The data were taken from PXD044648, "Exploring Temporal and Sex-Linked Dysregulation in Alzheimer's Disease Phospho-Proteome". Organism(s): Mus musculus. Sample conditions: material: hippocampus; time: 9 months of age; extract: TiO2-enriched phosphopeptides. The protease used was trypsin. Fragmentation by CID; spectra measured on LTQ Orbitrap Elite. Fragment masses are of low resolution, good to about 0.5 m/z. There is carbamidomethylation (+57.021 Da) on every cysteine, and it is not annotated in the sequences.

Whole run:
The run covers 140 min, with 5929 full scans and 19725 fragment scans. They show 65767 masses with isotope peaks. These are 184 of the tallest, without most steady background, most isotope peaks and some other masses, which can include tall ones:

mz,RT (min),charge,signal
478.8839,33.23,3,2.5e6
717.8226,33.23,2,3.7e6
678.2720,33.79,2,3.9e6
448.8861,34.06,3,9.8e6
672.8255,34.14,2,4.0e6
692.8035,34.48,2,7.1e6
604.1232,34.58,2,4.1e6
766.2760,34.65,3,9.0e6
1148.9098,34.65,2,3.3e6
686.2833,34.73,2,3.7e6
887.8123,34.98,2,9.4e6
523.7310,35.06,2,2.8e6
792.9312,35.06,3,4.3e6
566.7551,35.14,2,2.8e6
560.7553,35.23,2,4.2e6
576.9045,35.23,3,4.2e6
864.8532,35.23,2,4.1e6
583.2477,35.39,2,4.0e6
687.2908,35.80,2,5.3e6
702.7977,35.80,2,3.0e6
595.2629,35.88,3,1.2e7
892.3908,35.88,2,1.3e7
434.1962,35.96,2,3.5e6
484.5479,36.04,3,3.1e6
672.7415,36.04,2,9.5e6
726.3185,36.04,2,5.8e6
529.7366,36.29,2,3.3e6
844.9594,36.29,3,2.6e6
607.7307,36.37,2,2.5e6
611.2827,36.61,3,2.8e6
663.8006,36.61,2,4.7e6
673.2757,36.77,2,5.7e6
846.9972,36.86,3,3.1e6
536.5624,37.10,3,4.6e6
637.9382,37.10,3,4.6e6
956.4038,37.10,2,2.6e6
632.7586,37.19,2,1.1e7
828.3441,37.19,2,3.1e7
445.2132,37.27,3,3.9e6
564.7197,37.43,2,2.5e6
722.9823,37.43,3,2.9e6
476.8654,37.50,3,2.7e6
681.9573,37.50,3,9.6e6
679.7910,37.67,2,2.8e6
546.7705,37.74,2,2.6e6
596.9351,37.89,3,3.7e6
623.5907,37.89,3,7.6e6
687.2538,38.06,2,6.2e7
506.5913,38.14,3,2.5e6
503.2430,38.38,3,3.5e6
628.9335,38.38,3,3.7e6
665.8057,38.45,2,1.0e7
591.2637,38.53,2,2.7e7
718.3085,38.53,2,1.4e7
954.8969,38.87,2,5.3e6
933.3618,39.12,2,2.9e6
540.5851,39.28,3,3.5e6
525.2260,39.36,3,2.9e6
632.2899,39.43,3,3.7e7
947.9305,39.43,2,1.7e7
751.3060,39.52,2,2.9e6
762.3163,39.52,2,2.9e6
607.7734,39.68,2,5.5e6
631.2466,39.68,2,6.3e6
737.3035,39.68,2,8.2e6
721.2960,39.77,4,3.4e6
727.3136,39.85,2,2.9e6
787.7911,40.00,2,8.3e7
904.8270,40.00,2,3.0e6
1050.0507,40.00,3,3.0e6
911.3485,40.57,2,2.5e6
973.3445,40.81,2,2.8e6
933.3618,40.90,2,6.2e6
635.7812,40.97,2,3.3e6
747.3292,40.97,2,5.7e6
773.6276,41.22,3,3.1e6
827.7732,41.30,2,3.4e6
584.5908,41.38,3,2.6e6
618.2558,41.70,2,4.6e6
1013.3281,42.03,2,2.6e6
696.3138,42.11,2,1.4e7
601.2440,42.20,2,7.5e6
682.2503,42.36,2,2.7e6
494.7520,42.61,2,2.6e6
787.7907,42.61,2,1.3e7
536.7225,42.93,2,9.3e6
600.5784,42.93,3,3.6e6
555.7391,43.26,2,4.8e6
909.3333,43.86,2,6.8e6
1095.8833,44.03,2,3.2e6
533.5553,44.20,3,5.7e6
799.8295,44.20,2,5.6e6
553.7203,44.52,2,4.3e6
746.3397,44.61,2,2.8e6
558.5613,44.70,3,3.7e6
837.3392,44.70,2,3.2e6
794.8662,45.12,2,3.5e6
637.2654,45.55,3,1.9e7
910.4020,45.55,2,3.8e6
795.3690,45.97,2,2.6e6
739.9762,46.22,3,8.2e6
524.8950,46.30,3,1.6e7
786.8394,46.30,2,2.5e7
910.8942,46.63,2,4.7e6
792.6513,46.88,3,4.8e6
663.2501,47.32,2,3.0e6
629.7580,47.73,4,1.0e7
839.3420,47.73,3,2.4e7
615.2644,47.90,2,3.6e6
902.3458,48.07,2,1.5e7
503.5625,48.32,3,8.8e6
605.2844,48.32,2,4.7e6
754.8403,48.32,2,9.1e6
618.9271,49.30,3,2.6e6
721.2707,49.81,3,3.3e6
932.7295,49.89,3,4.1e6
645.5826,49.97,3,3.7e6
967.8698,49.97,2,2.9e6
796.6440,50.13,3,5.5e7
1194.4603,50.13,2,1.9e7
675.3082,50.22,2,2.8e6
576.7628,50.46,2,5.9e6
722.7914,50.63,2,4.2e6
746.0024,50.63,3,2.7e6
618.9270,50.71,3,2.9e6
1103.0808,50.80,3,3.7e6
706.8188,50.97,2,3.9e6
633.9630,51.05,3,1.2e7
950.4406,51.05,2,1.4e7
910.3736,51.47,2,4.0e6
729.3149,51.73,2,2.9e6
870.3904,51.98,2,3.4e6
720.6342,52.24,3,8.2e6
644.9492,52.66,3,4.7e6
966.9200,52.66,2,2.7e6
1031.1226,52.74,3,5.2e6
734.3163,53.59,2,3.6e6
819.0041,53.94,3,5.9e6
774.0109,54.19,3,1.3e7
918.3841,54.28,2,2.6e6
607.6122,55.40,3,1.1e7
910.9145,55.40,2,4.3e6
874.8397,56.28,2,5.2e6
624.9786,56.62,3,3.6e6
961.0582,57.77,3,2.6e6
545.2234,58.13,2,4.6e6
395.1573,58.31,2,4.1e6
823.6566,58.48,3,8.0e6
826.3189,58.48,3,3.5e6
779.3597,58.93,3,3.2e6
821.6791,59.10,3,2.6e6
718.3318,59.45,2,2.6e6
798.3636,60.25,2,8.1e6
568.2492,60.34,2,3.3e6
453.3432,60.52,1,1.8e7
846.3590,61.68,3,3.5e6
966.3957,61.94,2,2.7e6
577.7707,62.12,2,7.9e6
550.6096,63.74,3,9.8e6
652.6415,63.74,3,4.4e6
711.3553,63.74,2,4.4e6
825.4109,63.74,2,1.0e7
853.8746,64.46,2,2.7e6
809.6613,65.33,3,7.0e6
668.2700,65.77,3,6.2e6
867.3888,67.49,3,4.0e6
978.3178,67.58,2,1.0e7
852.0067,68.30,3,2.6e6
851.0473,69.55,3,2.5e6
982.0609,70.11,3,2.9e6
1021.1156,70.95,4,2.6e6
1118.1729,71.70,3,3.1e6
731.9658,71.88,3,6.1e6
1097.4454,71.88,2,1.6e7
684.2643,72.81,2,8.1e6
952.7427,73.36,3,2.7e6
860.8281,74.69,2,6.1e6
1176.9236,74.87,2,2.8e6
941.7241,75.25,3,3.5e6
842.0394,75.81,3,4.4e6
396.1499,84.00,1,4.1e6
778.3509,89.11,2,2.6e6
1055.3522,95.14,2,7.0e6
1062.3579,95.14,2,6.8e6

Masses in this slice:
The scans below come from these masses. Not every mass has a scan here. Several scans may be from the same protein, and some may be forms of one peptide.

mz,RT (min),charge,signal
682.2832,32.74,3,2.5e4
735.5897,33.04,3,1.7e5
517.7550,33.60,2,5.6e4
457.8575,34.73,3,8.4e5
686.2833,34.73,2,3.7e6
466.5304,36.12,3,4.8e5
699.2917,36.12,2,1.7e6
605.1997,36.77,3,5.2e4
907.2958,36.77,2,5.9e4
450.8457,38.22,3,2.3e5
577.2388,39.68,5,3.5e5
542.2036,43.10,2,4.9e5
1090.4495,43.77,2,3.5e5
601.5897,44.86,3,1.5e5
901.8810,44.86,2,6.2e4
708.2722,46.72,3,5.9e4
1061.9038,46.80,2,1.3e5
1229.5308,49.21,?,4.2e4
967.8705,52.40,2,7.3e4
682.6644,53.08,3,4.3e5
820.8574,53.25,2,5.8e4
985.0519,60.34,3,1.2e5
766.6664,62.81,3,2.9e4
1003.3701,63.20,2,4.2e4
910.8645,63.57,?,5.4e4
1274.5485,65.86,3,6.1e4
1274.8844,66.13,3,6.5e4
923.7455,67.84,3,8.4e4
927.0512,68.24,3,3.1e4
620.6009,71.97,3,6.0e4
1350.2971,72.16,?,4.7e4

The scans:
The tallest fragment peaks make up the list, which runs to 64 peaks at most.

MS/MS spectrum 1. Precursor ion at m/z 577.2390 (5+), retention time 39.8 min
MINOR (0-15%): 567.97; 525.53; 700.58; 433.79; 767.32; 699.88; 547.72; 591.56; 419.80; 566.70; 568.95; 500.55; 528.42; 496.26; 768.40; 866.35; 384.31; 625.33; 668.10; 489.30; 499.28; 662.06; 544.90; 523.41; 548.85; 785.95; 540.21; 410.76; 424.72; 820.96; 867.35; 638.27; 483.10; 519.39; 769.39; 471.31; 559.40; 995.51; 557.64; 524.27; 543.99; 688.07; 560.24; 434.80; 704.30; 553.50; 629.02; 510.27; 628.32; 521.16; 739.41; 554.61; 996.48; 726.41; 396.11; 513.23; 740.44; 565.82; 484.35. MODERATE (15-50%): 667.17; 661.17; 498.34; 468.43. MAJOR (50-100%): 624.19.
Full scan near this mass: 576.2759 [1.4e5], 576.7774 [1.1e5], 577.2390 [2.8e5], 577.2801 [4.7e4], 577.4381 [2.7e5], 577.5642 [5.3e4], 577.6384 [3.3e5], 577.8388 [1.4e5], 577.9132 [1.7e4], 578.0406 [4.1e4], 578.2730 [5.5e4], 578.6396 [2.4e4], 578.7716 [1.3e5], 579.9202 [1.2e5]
Putative IDs: unknown

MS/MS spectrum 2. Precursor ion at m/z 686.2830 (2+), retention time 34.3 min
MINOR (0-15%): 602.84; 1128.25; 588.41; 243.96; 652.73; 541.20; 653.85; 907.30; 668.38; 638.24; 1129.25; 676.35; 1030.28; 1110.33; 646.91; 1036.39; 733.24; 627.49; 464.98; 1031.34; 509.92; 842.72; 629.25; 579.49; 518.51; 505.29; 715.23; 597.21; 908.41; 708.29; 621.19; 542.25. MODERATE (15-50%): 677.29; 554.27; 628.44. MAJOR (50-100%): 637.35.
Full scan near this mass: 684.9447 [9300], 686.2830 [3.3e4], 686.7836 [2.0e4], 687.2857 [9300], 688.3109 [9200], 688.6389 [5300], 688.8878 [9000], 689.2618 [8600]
Putative IDs:
1. S(ph)PAEAKS(ph)PAEPK (99%)
Identified fragments:
637.35,parent-98(2+)
677.29,parent-18(2+)
554.27,y10(2+)
602.84,y11(2+)
1128.25,b10
243.96,y2
541.20,y5
907.30,y8
1129.25,b10 isotope
1030.28,b10-98
1110.33,b10-18
733.24,b7-98
464.98,b4
1031.34,b10-98 isotope
908.41,y8 isotope
542.25,y5 isotope

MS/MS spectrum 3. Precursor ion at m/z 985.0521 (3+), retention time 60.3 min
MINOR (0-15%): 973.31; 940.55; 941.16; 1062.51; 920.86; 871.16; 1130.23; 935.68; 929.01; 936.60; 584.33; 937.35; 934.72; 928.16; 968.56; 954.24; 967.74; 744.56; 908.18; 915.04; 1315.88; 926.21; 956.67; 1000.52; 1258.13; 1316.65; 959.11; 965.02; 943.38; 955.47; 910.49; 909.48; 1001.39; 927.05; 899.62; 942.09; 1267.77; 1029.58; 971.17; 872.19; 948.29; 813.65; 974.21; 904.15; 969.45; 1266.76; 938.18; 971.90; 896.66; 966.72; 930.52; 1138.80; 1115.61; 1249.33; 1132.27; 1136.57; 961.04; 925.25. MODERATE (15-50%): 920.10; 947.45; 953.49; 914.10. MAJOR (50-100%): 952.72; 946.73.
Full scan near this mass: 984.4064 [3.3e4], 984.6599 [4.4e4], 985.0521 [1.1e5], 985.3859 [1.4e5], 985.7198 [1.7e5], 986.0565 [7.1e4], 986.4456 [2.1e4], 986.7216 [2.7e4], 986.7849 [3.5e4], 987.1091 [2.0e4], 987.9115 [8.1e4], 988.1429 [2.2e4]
Putative IDs:
1. RS(ph)PQGSSESTSS(ph)DKEDDEATDYVFR (20%)
2. RS(ph)PQGSSESTS(ph)SDKEDDEATDYVFR (20%)
3. RSPQGS(ph)SESTSS(ph)DKEDDEATDYVFR (10%)
4. RSPQGS(ph)SESTS(ph)SDKEDDEATDYVFR (10%)
The site of the modification is ambiguous.
Identified fragments, taking the likeliest candidate:
952.72,parent-98(3+)
920.10,b16(2+)
584.33,y4
1000.52,y8
909.48,b8
1001.39,y8 isotope

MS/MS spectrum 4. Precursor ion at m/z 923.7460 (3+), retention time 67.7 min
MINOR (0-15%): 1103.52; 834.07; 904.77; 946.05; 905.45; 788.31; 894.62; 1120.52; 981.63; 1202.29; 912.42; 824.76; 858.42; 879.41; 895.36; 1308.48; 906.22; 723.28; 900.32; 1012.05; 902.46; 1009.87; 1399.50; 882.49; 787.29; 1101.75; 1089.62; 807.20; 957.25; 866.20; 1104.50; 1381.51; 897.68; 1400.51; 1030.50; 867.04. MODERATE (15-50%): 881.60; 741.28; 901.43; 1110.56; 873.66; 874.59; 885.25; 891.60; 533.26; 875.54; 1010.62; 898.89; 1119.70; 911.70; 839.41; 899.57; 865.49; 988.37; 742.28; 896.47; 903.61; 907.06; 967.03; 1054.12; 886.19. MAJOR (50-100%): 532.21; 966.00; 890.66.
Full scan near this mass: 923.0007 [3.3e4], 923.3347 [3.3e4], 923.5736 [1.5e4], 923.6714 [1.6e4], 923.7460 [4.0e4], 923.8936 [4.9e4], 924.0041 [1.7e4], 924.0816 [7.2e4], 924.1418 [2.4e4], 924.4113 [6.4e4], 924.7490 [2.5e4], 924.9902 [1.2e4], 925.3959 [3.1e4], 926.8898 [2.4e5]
Putative IDs:
1. TVS(ph)VEGDAPGSDLSTAVDSPGSQPPYR (60%)
2. T(ph)VSVEGDAPGSDLSTAVDSPGSQPPYR (25%)
The site of the modification is ambiguous.
Identified fragments, taking the likeliest candidate:
532.21,y4
966.00,y19(2+)
741.28,b8-98
901.43,y8
1110.56,b23-18(2+)
533.26,y4 isotope
1119.70,b23(2+)
839.41,b8
988.37,y9
742.28,b8-98 isotope
1103.52,y10
834.07,b17(2+)
788.31,y15(2+)
895.36,b10-98
1308.48,b13
1012.05,b21(2+)
902.46,y8 isotope
1104.50,y10 isotope

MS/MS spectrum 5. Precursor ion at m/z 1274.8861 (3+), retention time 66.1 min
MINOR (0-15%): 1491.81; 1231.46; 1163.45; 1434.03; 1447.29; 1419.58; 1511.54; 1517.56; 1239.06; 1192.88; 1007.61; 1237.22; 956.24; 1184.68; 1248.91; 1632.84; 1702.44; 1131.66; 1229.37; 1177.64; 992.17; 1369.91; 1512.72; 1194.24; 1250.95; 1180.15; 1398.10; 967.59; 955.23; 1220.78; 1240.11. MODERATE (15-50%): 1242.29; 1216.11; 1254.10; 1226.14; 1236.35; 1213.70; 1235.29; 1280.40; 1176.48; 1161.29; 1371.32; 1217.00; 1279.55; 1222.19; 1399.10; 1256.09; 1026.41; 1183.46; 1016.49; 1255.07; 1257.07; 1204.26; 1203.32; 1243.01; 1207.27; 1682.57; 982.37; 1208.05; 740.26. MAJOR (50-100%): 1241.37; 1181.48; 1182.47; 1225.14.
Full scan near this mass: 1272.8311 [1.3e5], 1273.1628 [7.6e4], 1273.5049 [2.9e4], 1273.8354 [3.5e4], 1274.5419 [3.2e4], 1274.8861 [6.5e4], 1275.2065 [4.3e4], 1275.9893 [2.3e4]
Putative IDs: no reliable match

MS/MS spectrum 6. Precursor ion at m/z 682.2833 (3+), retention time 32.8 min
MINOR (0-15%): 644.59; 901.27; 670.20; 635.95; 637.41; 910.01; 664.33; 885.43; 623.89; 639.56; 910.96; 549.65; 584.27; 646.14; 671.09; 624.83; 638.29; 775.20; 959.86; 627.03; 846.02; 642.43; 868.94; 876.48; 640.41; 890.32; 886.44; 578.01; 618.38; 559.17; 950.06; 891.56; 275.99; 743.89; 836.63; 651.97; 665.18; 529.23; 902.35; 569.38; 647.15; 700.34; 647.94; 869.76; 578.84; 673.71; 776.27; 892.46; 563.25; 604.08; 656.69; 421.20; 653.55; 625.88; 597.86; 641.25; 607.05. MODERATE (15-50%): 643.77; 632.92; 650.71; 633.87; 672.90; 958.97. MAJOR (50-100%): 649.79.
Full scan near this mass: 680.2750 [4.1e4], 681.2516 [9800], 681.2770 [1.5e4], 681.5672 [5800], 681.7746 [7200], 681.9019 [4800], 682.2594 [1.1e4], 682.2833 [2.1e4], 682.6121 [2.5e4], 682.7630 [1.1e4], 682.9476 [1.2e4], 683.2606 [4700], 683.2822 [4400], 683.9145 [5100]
Putative IDs:
1. KPESSKDS(ph)SEDESGPEEK (35%)
2. KPES(ph)SKDSSEDESGPEEK (25%)
3. KPESS(ph)KDSSEDESGPEEK (20%)
4. KPESSKDSS(ph)EDESGPEEK (10%)
The site of the modification is ambiguous.
Identified fragments, taking the likeliest candidate:
649.79,parent-98(3+)
958.97,y17(2+)
901.27,b17-98(2+) or y16-18(2+)
635.95,b11(2+)
637.41,y11(2+)
910.01,y17-98(2+)
885.43,b16(2+)
775.20,y7
890.32,y8
559.17,y5
743.89,b13(2+)
700.34,b12(2+)
776.27,y7 isotope

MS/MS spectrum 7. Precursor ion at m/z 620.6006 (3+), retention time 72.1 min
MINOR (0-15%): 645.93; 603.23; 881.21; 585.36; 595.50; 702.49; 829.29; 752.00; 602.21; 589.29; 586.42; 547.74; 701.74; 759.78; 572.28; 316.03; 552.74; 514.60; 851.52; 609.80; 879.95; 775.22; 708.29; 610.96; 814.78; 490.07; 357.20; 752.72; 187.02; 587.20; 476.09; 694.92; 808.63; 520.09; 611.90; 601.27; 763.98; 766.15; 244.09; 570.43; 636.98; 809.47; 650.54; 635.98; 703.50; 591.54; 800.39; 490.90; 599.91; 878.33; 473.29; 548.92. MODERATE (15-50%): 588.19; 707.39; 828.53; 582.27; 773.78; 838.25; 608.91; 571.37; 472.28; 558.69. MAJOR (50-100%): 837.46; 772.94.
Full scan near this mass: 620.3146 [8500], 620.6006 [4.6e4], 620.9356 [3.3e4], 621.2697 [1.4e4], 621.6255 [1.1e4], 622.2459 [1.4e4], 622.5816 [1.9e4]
Putative IDs:
1. DAEMDRNFDT(ph)LDLPK (99%)
Identified fragments:
837.46,y13(2+)
772.94,y12(2+)
588.19,parent-98(3+)
707.39,y11(2+)
828.53,y13-18(2+)
472.28,y4
558.69,y13(3+)
645.93,b11-98(2+)
881.21,y7
585.36,y5
547.74,b9(2+)
759.78,b13-98(2+)
316.03,b3
514.60,y8(2+)
357.20,y3
187.02,b2
694.92,b11(2+)
244.09,y2
473.29,y4 isotope

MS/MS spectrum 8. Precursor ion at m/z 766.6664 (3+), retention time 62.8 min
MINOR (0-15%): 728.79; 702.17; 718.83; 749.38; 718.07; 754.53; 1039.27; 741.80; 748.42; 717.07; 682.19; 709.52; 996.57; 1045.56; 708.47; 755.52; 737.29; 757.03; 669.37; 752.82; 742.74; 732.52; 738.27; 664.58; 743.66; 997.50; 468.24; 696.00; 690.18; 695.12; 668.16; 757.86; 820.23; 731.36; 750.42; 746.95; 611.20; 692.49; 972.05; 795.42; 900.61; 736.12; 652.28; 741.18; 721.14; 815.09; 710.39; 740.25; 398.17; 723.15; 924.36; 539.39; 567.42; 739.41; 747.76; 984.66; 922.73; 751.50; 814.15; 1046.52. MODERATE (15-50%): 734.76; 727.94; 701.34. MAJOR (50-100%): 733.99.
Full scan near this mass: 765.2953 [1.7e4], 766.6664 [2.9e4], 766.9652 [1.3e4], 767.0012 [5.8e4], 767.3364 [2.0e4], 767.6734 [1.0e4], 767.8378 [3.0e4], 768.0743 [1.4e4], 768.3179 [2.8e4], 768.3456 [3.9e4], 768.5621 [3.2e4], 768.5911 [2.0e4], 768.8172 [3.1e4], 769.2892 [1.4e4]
Putative IDs:
1. HAFS(ph)PVASVESAS(ph)GETLHSPK (25%)
2. HAFS(ph)PVASVESASGETLHS(ph)PK (15%)
3. HAFS(ph)PVASVES(ph)ASGETLHSPK (15%)
4. HAFS(ph)PVAS(ph)VESASGETLHSPK (10%)
The site of the modification is ambiguous.
Identified fragments, taking the likeliest candidate:
733.99,parent-98(3+)
701.34,b6-18
718.07,b20(3+)
741.80,y15-98(2+)
1045.56,y19(2+)
468.24,y4
972.05,y18(2+)

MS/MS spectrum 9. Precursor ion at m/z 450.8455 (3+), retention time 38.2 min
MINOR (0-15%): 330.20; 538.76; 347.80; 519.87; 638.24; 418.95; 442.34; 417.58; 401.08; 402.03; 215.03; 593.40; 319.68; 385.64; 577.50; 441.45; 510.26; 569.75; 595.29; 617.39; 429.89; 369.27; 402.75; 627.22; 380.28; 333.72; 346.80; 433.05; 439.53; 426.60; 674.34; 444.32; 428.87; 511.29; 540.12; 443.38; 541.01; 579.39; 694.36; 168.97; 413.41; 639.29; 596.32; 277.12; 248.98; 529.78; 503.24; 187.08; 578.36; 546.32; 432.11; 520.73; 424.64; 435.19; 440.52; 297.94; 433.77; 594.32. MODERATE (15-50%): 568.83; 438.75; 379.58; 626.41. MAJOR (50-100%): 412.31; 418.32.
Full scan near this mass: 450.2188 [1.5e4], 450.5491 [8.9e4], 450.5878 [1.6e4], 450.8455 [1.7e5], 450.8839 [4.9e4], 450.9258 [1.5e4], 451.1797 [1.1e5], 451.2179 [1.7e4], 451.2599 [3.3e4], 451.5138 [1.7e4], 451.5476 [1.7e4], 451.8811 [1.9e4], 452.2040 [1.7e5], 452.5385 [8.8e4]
Putative IDs:
1. VDGPRS(ph)PS(ph)YGR (60%)
2. VDGPRS(ph)PSY(ph)GR (35%)
The site of the modification is ambiguous.
Identified fragments, taking the likeliest candidate:
418.32,parent-98(3+)
568.83,y9(2+)
379.58,y9(3+)
626.41,y10(2+)
330.20,y5(2+)
519.87,y9-98(2+)
429.89,b8-98(2+)
369.27,b4
594.32,b6-98

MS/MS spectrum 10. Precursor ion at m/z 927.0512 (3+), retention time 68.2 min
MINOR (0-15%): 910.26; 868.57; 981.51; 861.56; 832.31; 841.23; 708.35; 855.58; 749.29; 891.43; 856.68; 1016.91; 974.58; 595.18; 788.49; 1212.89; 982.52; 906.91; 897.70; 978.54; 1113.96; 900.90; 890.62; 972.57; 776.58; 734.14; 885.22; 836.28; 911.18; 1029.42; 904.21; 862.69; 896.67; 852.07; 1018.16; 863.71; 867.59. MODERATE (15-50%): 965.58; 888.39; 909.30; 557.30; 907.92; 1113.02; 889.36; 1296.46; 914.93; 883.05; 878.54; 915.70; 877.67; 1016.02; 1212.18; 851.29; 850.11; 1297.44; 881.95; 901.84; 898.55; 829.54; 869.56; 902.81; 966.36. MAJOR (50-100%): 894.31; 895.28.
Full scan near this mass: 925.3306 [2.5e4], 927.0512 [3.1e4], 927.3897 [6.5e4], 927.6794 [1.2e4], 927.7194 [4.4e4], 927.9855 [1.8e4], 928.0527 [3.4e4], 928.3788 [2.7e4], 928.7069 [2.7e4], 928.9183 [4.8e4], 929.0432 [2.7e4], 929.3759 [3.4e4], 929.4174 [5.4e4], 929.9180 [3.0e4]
Putative IDs:
1. DSVDSGSTTPNS(ph)PVSESALCIPSS(ph)PK (60%)
2. DSVDSGSTTPNS(ph)PVSESALCIPS(ph)SPK (15%)
The site of the modification is ambiguous.
Identified fragments, taking the likeliest candidate:
894.31,parent-98(3+)
965.58,y17(2+)
1016.02,y18(2+)
981.51,y8
832.31,b9-18
708.35,y6
749.29,b8
595.18,y5
982.52,y8 isotope
776.58,y14(2+)

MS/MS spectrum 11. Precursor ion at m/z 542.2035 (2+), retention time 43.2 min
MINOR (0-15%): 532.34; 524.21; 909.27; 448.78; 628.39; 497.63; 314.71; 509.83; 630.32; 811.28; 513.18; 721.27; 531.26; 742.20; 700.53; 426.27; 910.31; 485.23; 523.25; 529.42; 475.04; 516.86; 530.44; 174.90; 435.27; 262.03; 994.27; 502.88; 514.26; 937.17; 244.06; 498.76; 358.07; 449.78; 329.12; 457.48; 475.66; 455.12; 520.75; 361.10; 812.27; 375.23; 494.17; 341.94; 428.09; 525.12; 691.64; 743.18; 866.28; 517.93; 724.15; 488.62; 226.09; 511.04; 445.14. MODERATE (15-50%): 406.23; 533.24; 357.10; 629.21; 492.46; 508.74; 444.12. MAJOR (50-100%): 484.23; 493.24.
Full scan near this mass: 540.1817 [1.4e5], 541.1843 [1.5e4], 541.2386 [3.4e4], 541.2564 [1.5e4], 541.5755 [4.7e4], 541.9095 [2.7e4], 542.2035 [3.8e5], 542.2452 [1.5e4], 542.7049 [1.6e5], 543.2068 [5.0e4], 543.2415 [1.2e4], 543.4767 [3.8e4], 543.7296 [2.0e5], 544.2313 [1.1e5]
Putative IDs:
1. SSS(ph)ISS(ph)IDK (60%)
2. SSS(ph)IS(ph)SIDK (35%)
The site of the modification is ambiguous.
Identified fragments, taking the likeliest candidate:
493.24,parent-98(2+)
406.23,y7-98(2+)
533.24,parent-18(2+)
357.10,b4-98
629.21,y5
444.12,b5-98 or y4-98
524.21,b5-18 or y4-18
909.27,y7
630.32,y5 isotope
811.28,y7-98
531.26,y5-98
742.20,y6
910.31,y7 isotope
174.90,b2
262.03,y2
937.17,b8
455.12,b4
812.27,y7-98 isotope
375.23,y3
341.94,b3
743.18,y6 isotope
724.15,b7-98

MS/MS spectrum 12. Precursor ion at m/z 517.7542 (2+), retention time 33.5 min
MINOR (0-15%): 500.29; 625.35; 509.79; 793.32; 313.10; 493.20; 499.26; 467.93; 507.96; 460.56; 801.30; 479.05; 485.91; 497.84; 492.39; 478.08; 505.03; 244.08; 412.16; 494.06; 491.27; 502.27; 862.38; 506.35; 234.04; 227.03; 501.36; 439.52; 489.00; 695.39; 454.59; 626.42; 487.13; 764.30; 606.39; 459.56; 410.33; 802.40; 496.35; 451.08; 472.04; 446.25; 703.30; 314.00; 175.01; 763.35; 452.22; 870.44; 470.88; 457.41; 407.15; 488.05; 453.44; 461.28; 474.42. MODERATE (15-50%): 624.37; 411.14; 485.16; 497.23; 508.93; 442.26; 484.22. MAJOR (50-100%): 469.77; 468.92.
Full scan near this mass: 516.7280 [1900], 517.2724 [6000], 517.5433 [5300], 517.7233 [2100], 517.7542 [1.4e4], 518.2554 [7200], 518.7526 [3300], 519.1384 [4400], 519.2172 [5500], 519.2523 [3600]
Putative IDs:
1. SRS(ph)PPPVSK (40%)
Identified fragments:
468.92,parent-98(2+)
624.37,y6
411.14,b3
508.93,parent-18(2+)
625.35,y6 isotope
313.10,b3-98
801.30,b7
244.08,b2
491.27,b4-17
234.04,y2
227.03,b2-17
606.39,y6-18
410.33,b4-98
802.40,b7 isotope
703.30,b7-98

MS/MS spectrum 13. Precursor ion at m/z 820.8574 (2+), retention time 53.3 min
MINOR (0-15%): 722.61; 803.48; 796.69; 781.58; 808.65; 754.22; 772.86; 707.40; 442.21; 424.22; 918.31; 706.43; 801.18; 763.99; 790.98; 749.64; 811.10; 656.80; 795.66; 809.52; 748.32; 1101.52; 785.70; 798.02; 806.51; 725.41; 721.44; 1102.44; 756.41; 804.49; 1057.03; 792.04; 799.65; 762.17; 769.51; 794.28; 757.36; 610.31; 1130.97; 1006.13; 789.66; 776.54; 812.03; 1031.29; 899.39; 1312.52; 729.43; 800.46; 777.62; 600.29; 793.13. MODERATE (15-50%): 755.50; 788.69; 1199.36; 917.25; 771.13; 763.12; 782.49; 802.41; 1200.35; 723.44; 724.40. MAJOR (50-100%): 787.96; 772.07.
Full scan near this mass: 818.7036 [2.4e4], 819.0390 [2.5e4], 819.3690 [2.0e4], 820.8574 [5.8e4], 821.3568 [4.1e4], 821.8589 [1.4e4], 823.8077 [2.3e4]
Putative IDs:
1. GATVLPANPPGS(ph)AGS(ph)GK (99%)
Identified fragments:
772.07,parent-98(2+)
1199.36,y12
917.25,y9
1200.35,y12 isotope
707.40,b8-17
442.21,b5
424.22,b5-18
918.31,y9 isotope
706.43,y14(2+) or b8-18
656.80,y13(2+)
1101.52,y12-98
610.31,b7
1031.29,y10
1312.52,y13
600.29,y12(2+)

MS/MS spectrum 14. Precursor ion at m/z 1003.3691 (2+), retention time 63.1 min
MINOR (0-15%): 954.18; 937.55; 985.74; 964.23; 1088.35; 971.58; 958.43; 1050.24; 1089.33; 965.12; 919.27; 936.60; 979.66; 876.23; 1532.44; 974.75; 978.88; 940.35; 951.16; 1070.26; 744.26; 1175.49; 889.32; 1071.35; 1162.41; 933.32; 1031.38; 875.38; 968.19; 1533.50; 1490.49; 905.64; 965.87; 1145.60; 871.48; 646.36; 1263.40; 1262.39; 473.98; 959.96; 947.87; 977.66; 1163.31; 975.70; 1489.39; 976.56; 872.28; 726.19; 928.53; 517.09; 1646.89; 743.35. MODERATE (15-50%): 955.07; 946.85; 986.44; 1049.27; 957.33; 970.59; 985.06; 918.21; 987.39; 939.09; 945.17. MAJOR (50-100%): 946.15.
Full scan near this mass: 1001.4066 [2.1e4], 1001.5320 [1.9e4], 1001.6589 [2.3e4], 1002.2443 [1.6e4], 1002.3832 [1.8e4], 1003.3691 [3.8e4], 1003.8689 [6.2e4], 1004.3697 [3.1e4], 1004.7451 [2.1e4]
Putative IDs:
1. DDGDNPETIMSSGNVNS(ph)SS (45%)
2. DDGDNPETIMSSGNVNSS(ph)S (35%)
3. DDGDNPETIMSSGNVNSSS(ph) (20%)
The site of the modification is ambiguous.
Identified fragments, taking the likeliest candidate:
1049.27,y10
957.33,b9
918.21,y9
954.18,parent-98(2+)
1088.35,b10
958.43,b9 isotope
1050.24,y10 isotope
1089.33,b10 isotope
919.27,y9 isotope
1532.44,b15
940.35,b9-17
951.16,y10-98
1070.26,b10-18
744.26,y7
1175.49,b11
1162.41,y11
1031.38,y10-18
1533.50,b15 isotope
646.36,y7-98
1263.40,y12
1262.39,b12
473.98,y4
1163.31,y11 isotope
1489.39,y14
517.09,b5
743.35,b7

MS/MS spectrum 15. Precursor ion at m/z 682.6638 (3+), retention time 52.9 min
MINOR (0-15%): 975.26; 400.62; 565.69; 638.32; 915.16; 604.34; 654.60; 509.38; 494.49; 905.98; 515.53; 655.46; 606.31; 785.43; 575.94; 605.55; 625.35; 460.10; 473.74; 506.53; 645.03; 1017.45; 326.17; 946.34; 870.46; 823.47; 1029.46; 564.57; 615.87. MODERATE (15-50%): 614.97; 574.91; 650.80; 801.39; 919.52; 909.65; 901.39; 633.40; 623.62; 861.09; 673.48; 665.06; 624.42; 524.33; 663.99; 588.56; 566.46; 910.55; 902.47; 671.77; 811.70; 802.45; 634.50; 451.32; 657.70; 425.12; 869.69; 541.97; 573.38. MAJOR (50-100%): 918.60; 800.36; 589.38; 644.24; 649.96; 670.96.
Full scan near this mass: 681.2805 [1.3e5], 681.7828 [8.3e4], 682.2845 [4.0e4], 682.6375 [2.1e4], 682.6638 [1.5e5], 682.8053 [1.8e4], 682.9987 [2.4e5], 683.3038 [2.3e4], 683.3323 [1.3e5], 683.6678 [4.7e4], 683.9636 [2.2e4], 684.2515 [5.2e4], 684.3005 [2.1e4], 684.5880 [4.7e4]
Putative IDs:
1. PLDVKS(ph)PEAQTPVQEEAK (99%)
Identified fragments:
918.60,y16(2+)
800.36,y7
649.96,parent-98(3+)
614.97,b11-18(2+) or y11(2+)
574.91,b11-98(2+)
801.39,y7 isotope
901.39,y8
623.62,b12-98(2+) or b11(2+)
861.09,y15(2+)
524.33,b10-98(2+)
902.47,y8 isotope
425.12,b4 or b8-98(2+)
869.69,y16-98(2+)
573.38,b10(2+)
975.26,y17(2+)
915.16,b16(2+)
604.34,y5
509.38,b9(2+)
515.53,y9(2+)
473.74,b8(2+)
1017.45,b9
326.17,b3
946.34,b8
1029.46,y9

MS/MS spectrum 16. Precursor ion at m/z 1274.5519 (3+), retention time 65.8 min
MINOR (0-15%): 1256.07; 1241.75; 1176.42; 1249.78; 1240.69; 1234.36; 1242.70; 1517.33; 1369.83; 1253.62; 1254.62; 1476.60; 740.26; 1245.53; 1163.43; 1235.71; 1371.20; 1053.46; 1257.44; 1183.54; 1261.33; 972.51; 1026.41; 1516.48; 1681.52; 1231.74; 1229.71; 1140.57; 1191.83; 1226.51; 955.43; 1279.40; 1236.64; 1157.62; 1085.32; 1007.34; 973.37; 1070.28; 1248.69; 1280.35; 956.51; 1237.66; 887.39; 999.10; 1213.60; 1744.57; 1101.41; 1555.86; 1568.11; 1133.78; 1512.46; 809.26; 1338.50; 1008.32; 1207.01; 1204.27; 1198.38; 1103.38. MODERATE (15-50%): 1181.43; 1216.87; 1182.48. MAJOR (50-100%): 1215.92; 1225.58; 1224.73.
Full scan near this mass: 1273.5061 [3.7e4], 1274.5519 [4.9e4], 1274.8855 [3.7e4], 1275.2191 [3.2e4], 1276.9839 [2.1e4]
Putative IDs:
1. IVEGQGQGADAGPSADEVNNNTCSAVPPEGLMDS(ph)PEK selected as M+1 (35%)
Identified fragments:
1181.43,y11-98
1241.75,parent-98(3+)
1369.83,y25(2+)
1026.41,b11
1279.40,y11
1085.32,y9
1280.35,y11 isotope
1338.50,b15

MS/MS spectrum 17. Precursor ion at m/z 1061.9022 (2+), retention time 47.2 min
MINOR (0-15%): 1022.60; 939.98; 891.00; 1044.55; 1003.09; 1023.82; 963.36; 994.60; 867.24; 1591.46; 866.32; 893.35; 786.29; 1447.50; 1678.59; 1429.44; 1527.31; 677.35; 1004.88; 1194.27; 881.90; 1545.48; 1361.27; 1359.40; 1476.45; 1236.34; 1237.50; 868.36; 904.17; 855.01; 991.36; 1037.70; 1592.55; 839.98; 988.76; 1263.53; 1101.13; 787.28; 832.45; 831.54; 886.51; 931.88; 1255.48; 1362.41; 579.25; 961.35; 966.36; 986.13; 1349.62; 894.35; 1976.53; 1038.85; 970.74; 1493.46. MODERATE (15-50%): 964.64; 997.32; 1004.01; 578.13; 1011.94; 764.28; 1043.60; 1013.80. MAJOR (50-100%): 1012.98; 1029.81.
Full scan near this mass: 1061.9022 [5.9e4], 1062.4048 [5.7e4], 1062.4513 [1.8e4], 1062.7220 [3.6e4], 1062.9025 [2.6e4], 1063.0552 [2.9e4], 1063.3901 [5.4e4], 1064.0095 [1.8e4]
Putative IDs:
1. MLAESDDS(ph)GDEESVSQTDK (98%)
Identified fragments:
1012.98,parent-98(2+)
578.13,y5
764.28,y7
939.98,y17(2+)
891.00,y17-98(2+)
1591.46,y14
893.35,y8
1447.50,b14-98
1678.59,y15
677.35,y6
1545.48,b14
1359.40,b12
1476.45,y13
904.17,y16(2+)
1592.55,y14 isotope
839.98,y15(2+)
1263.53,y12-98
1101.13,b10
579.25,y5 isotope
986.13,b9
894.35,y8 isotope
1976.53,b18
1493.46,y14-98

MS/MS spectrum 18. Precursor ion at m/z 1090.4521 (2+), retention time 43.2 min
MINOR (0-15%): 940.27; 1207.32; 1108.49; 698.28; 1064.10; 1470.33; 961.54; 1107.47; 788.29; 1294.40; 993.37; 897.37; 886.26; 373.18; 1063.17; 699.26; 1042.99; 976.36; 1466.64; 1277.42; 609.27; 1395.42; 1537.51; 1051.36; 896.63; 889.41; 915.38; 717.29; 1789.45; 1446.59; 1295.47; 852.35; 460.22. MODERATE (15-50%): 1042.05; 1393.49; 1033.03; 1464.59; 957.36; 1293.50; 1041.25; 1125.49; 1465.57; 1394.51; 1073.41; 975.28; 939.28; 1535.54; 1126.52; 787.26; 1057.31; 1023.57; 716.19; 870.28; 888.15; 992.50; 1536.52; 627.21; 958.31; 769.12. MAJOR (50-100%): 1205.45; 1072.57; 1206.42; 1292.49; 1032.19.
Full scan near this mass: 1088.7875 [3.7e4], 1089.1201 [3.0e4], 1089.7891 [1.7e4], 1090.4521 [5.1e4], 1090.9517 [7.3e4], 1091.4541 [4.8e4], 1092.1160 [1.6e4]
Putative IDs:
1. EEEEGAAATSPPAEEAAS(ph)PEK (99%)
Identified fragments:
1205.45,y11
1072.57,b11
1206.42,y11 isotope
1292.49,y12
1393.49,y13
1464.59,y14
957.36,b10-18
1293.50,y12 isotope
1041.25,parent-98(2+)
1465.57,y14 isotope
1394.51,y13 isotope
1073.41,b11 isotope
975.28,b10
1535.54,y15
787.26,b8
716.19,b7
870.28,b9-18
888.15,b9
1536.52,y15 isotope
627.21,b6-18
958.31,b10-18 isotope
769.12,b8-18
940.27,y8
1108.49,y10
698.28,b7-18
961.54,y19(2+)
1107.47,y11-98
788.29,b8 isotope
897.37,y18(2+)
373.18,y3
976.36,b10 isotope
717.29,b7 isotope
1446.59,y14-18

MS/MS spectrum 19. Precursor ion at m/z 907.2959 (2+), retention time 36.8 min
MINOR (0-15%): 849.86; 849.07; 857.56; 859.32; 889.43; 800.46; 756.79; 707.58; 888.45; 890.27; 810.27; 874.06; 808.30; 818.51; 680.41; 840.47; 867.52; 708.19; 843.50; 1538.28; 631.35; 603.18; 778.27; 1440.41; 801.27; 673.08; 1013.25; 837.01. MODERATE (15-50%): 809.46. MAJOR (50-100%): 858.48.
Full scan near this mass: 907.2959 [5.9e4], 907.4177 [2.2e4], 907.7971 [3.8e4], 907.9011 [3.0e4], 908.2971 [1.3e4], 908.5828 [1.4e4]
Putative IDs:
1. WDGEDKS(ph)DQS(ph)DDEK (90%)
Identified fragments:
858.48,parent-98(2+)
800.46,b7-98
756.79,y12(2+)
707.58,y12-98(2+)
1440.41,b12-98

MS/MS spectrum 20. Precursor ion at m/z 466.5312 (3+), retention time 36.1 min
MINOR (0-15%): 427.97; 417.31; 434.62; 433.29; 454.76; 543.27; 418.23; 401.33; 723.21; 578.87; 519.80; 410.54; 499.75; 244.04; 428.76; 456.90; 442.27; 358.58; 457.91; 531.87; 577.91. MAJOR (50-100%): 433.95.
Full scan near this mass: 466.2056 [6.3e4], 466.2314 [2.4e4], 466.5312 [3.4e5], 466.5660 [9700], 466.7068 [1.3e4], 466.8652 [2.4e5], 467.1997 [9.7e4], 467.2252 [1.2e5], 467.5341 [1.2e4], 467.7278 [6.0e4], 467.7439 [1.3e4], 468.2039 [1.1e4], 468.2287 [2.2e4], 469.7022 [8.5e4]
Putative IDs:
1. S(ph)PAEPKS(ph)PAEPK (90%)
Identified fragments:
433.95,parent-98(3+)

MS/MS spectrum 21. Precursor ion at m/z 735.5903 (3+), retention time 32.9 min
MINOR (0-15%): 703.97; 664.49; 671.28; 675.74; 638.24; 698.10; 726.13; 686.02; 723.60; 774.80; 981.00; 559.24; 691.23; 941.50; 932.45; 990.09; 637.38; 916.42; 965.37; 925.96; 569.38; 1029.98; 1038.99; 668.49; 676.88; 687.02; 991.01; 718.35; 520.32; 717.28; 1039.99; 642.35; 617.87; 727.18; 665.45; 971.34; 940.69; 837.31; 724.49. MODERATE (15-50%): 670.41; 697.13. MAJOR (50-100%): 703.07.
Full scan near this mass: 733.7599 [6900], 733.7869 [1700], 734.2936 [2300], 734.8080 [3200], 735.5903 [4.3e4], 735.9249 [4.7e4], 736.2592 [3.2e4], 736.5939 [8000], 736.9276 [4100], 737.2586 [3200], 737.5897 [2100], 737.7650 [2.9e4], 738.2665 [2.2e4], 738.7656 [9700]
Putative IDs:
1. KPES(ph)S(ph)KDSSEDES(ph)GPEEK (20%)
2. KPES(ph)SKDS(ph)SEDES(ph)GPEEK (15%)
3. KPESSKDS(ph)S(ph)EDES(ph)GPEEK (15%)
4. KPES(ph)SKDSS(ph)EDES(ph)GPEEK (15%)
The site of the modification is ambiguous.
Identified fragments, taking the likeliest candidate:
703.07,parent-98(3+)
675.74,b11(2+)
726.13,y6
774.80,b13-98(2+)
981.00,b17-98(2+)
559.24,y5
691.23,b12-98(2+)
941.50,y16-98(2+)
932.45,b7
637.38,y11(2+)
916.42,b16-98(2+)
727.18,y6 isotope

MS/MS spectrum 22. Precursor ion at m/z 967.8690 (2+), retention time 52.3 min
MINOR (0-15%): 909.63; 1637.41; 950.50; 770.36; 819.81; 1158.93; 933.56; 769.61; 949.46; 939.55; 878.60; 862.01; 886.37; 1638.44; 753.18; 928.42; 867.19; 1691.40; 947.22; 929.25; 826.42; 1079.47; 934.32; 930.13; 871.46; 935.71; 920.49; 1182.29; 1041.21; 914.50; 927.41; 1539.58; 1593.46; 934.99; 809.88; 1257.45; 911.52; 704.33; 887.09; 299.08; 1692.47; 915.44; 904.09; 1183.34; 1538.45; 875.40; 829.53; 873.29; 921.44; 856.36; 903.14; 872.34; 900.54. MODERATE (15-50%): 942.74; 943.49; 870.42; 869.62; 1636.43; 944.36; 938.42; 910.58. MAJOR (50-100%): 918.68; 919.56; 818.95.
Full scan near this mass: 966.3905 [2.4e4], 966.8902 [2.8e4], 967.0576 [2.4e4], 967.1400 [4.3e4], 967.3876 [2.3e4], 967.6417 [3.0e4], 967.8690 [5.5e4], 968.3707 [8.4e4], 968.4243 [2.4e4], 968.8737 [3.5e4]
Putative IDs:
1. NAIPS(ph)DSEADS(ph)DTEVPK (55%)
2. NAIPS(ph)DSEADSDT(ph)EVPK (30%)
3. NAIPSDS(ph)EADS(ph)DTEVPK (5%)
The site of the modification is ambiguous.
Identified fragments, taking the likeliest candidate:
918.68,parent-98(2+)
818.95,y14(2+)
943.49,y9-98
1636.43,y14
944.36,y9-98 isotope
1637.41,y14 isotope
770.36,y13(2+)
862.01,y16-98(2+)
867.19,b9-98
1691.40,b15
947.22,b9-18
826.42,y15-98(2+)
1539.58,y13
1593.46,b15-98
1257.45,y11
299.08,b3
1692.47,b15 isotope
1538.45,y14-98
875.40,y15(2+)

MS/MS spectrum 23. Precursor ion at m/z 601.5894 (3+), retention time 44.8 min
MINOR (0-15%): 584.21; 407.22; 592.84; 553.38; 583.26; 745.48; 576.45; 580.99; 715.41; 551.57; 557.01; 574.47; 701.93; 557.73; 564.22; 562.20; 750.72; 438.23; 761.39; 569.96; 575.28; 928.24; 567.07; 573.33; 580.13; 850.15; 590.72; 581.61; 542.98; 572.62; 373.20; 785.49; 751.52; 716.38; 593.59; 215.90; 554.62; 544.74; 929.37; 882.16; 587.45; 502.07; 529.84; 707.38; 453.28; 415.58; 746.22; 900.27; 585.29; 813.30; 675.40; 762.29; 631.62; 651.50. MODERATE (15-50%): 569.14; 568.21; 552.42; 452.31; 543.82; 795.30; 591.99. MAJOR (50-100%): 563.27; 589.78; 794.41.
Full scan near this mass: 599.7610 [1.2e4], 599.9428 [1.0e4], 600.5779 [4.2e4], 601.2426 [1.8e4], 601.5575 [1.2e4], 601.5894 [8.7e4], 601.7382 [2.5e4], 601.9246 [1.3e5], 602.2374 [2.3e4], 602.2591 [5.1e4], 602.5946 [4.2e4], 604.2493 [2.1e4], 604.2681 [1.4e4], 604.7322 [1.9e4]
Putative IDs:
1. NTSAS(ph)DEDERLSVGSR (90%)
Identified fragments:
794.41,y14(2+)
569.14,parent-98(3+)
452.31,y8(2+)
584.21,b10-18(2+)
745.48,y14-98(2+)
715.41,y12(2+)
574.47,y10(2+)
701.93,y13-98(2+)
900.27,b8

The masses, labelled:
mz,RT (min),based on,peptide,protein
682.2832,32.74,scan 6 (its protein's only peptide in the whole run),KPESSKDS(ph)SEDESGPEEK (site uncertain),Macrod2 (rests on one peptide)
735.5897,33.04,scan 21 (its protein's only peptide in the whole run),KPES(ph)S(ph)KDSSEDES(ph)GPEEK (only a guess),"Macrod2, if the peptide is right (rests on one peptide)"
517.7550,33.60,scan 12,SRS(ph)PPPVSK (only a guess),"Srsf2, if the peptide is right"
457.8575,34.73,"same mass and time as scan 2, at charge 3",S(ph)PAEAKS(ph)PAEPK,Nefh
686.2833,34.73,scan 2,S(ph)PAEAKS(ph)PAEPK,Nefh
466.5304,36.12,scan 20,S(ph)PAEPKS(ph)PAEPK,Nefh
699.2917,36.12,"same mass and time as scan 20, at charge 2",S(ph)PAEPKS(ph)PAEPK,Nefh
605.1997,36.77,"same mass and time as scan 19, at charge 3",WDGEDKS(ph)DQS(ph)DDEK,Leo1
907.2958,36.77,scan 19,WDGEDKS(ph)DQS(ph)DDEK,Leo1
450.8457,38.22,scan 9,VDGPRS(ph)PS(ph)YGR (site uncertain),Srsf1
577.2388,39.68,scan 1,not assigned,-
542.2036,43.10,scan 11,SSS(ph)ISS(ph)IDK (site uncertain),Stxbp5l
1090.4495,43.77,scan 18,EEEEGAAATSPPAEEAAS(ph)PEK,Nefh
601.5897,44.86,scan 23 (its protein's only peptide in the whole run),NTSAS(ph)DEDERLSVGSR,Lrrfip1 (or a close relative) (rests on one peptide)
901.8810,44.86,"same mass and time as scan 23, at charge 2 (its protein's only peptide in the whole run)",NTSAS(ph)DEDERLSVGSR,Lrrfip1 (or a close relative) (rests on one peptide)
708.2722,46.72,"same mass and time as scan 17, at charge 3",MLAESDDS(ph)GDEESVSQTDK,Osbp
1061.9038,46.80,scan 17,MLAESDDS(ph)GDEESVSQTDK,Osbp
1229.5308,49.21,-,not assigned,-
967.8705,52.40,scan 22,NAIPS(ph)DSEADS(ph)DTEVPK (site uncertain),Leo1
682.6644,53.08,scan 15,PLDVKS(ph)PEAQTPVQEEAK,Nefh
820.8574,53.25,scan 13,GATVLPANPPGS(ph)AGS(ph)GK,Osbp
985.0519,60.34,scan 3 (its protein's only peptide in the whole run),RS(ph)PQGSSESTSS(ph)DKEDDEATDYVFR (only a guess),"Sgsm1, if the peptide is right (rests on one peptide)"
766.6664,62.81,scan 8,HAFS(ph)PVASVESAS(ph)GETLHSPK (only a guess),"Ahsg, if the peptide is right"
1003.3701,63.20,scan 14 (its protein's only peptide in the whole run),DDGDNPETIMSSGNVNS(ph)SS (site uncertain),S1pr1 (rests on one peptide)
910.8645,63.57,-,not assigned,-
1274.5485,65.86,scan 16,IVEGQGQGADAGPSADEVNNNTCSAVPPEGLMDS(ph)PEK selected as M+1 (only a guess),"Kif1a, if the peptide is right"
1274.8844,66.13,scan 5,not assigned,-
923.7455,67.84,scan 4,TVS(ph)VEGDAPGSDLSTAVDSPGSQPPYR (site uncertain),a variant or close relative of Iqsec2
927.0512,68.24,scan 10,DSVDSGSTTPNS(ph)PVSESALCIPSS(ph)PK (uncertain),"Grm5, if the peptide is right"
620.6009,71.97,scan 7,DAEMDRNFDT(ph)LDLPK,Arvcf
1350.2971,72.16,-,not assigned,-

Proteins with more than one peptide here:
- Scans 2, 15, 18 and 20: 4 peptides of Neurofilament heavy polypeptide (Nefh, P19246). These scans cover residues 491-511, 559-582 and 829-846 of its 1090 residues.
- Scans 13 and 17: 2 peptides of Oxysterol-binding protein 1 (Osbp, Q3B7Z2). These scans cover residues 184-202 and 322-338 of its 805 residues.
- Scans 19 and 22: 2 peptides of RNA polymerase-associated protein LEO1 (Leo1, Q5XJE5). These scans cover residues 145-158 and 291-307 of its 667 residues.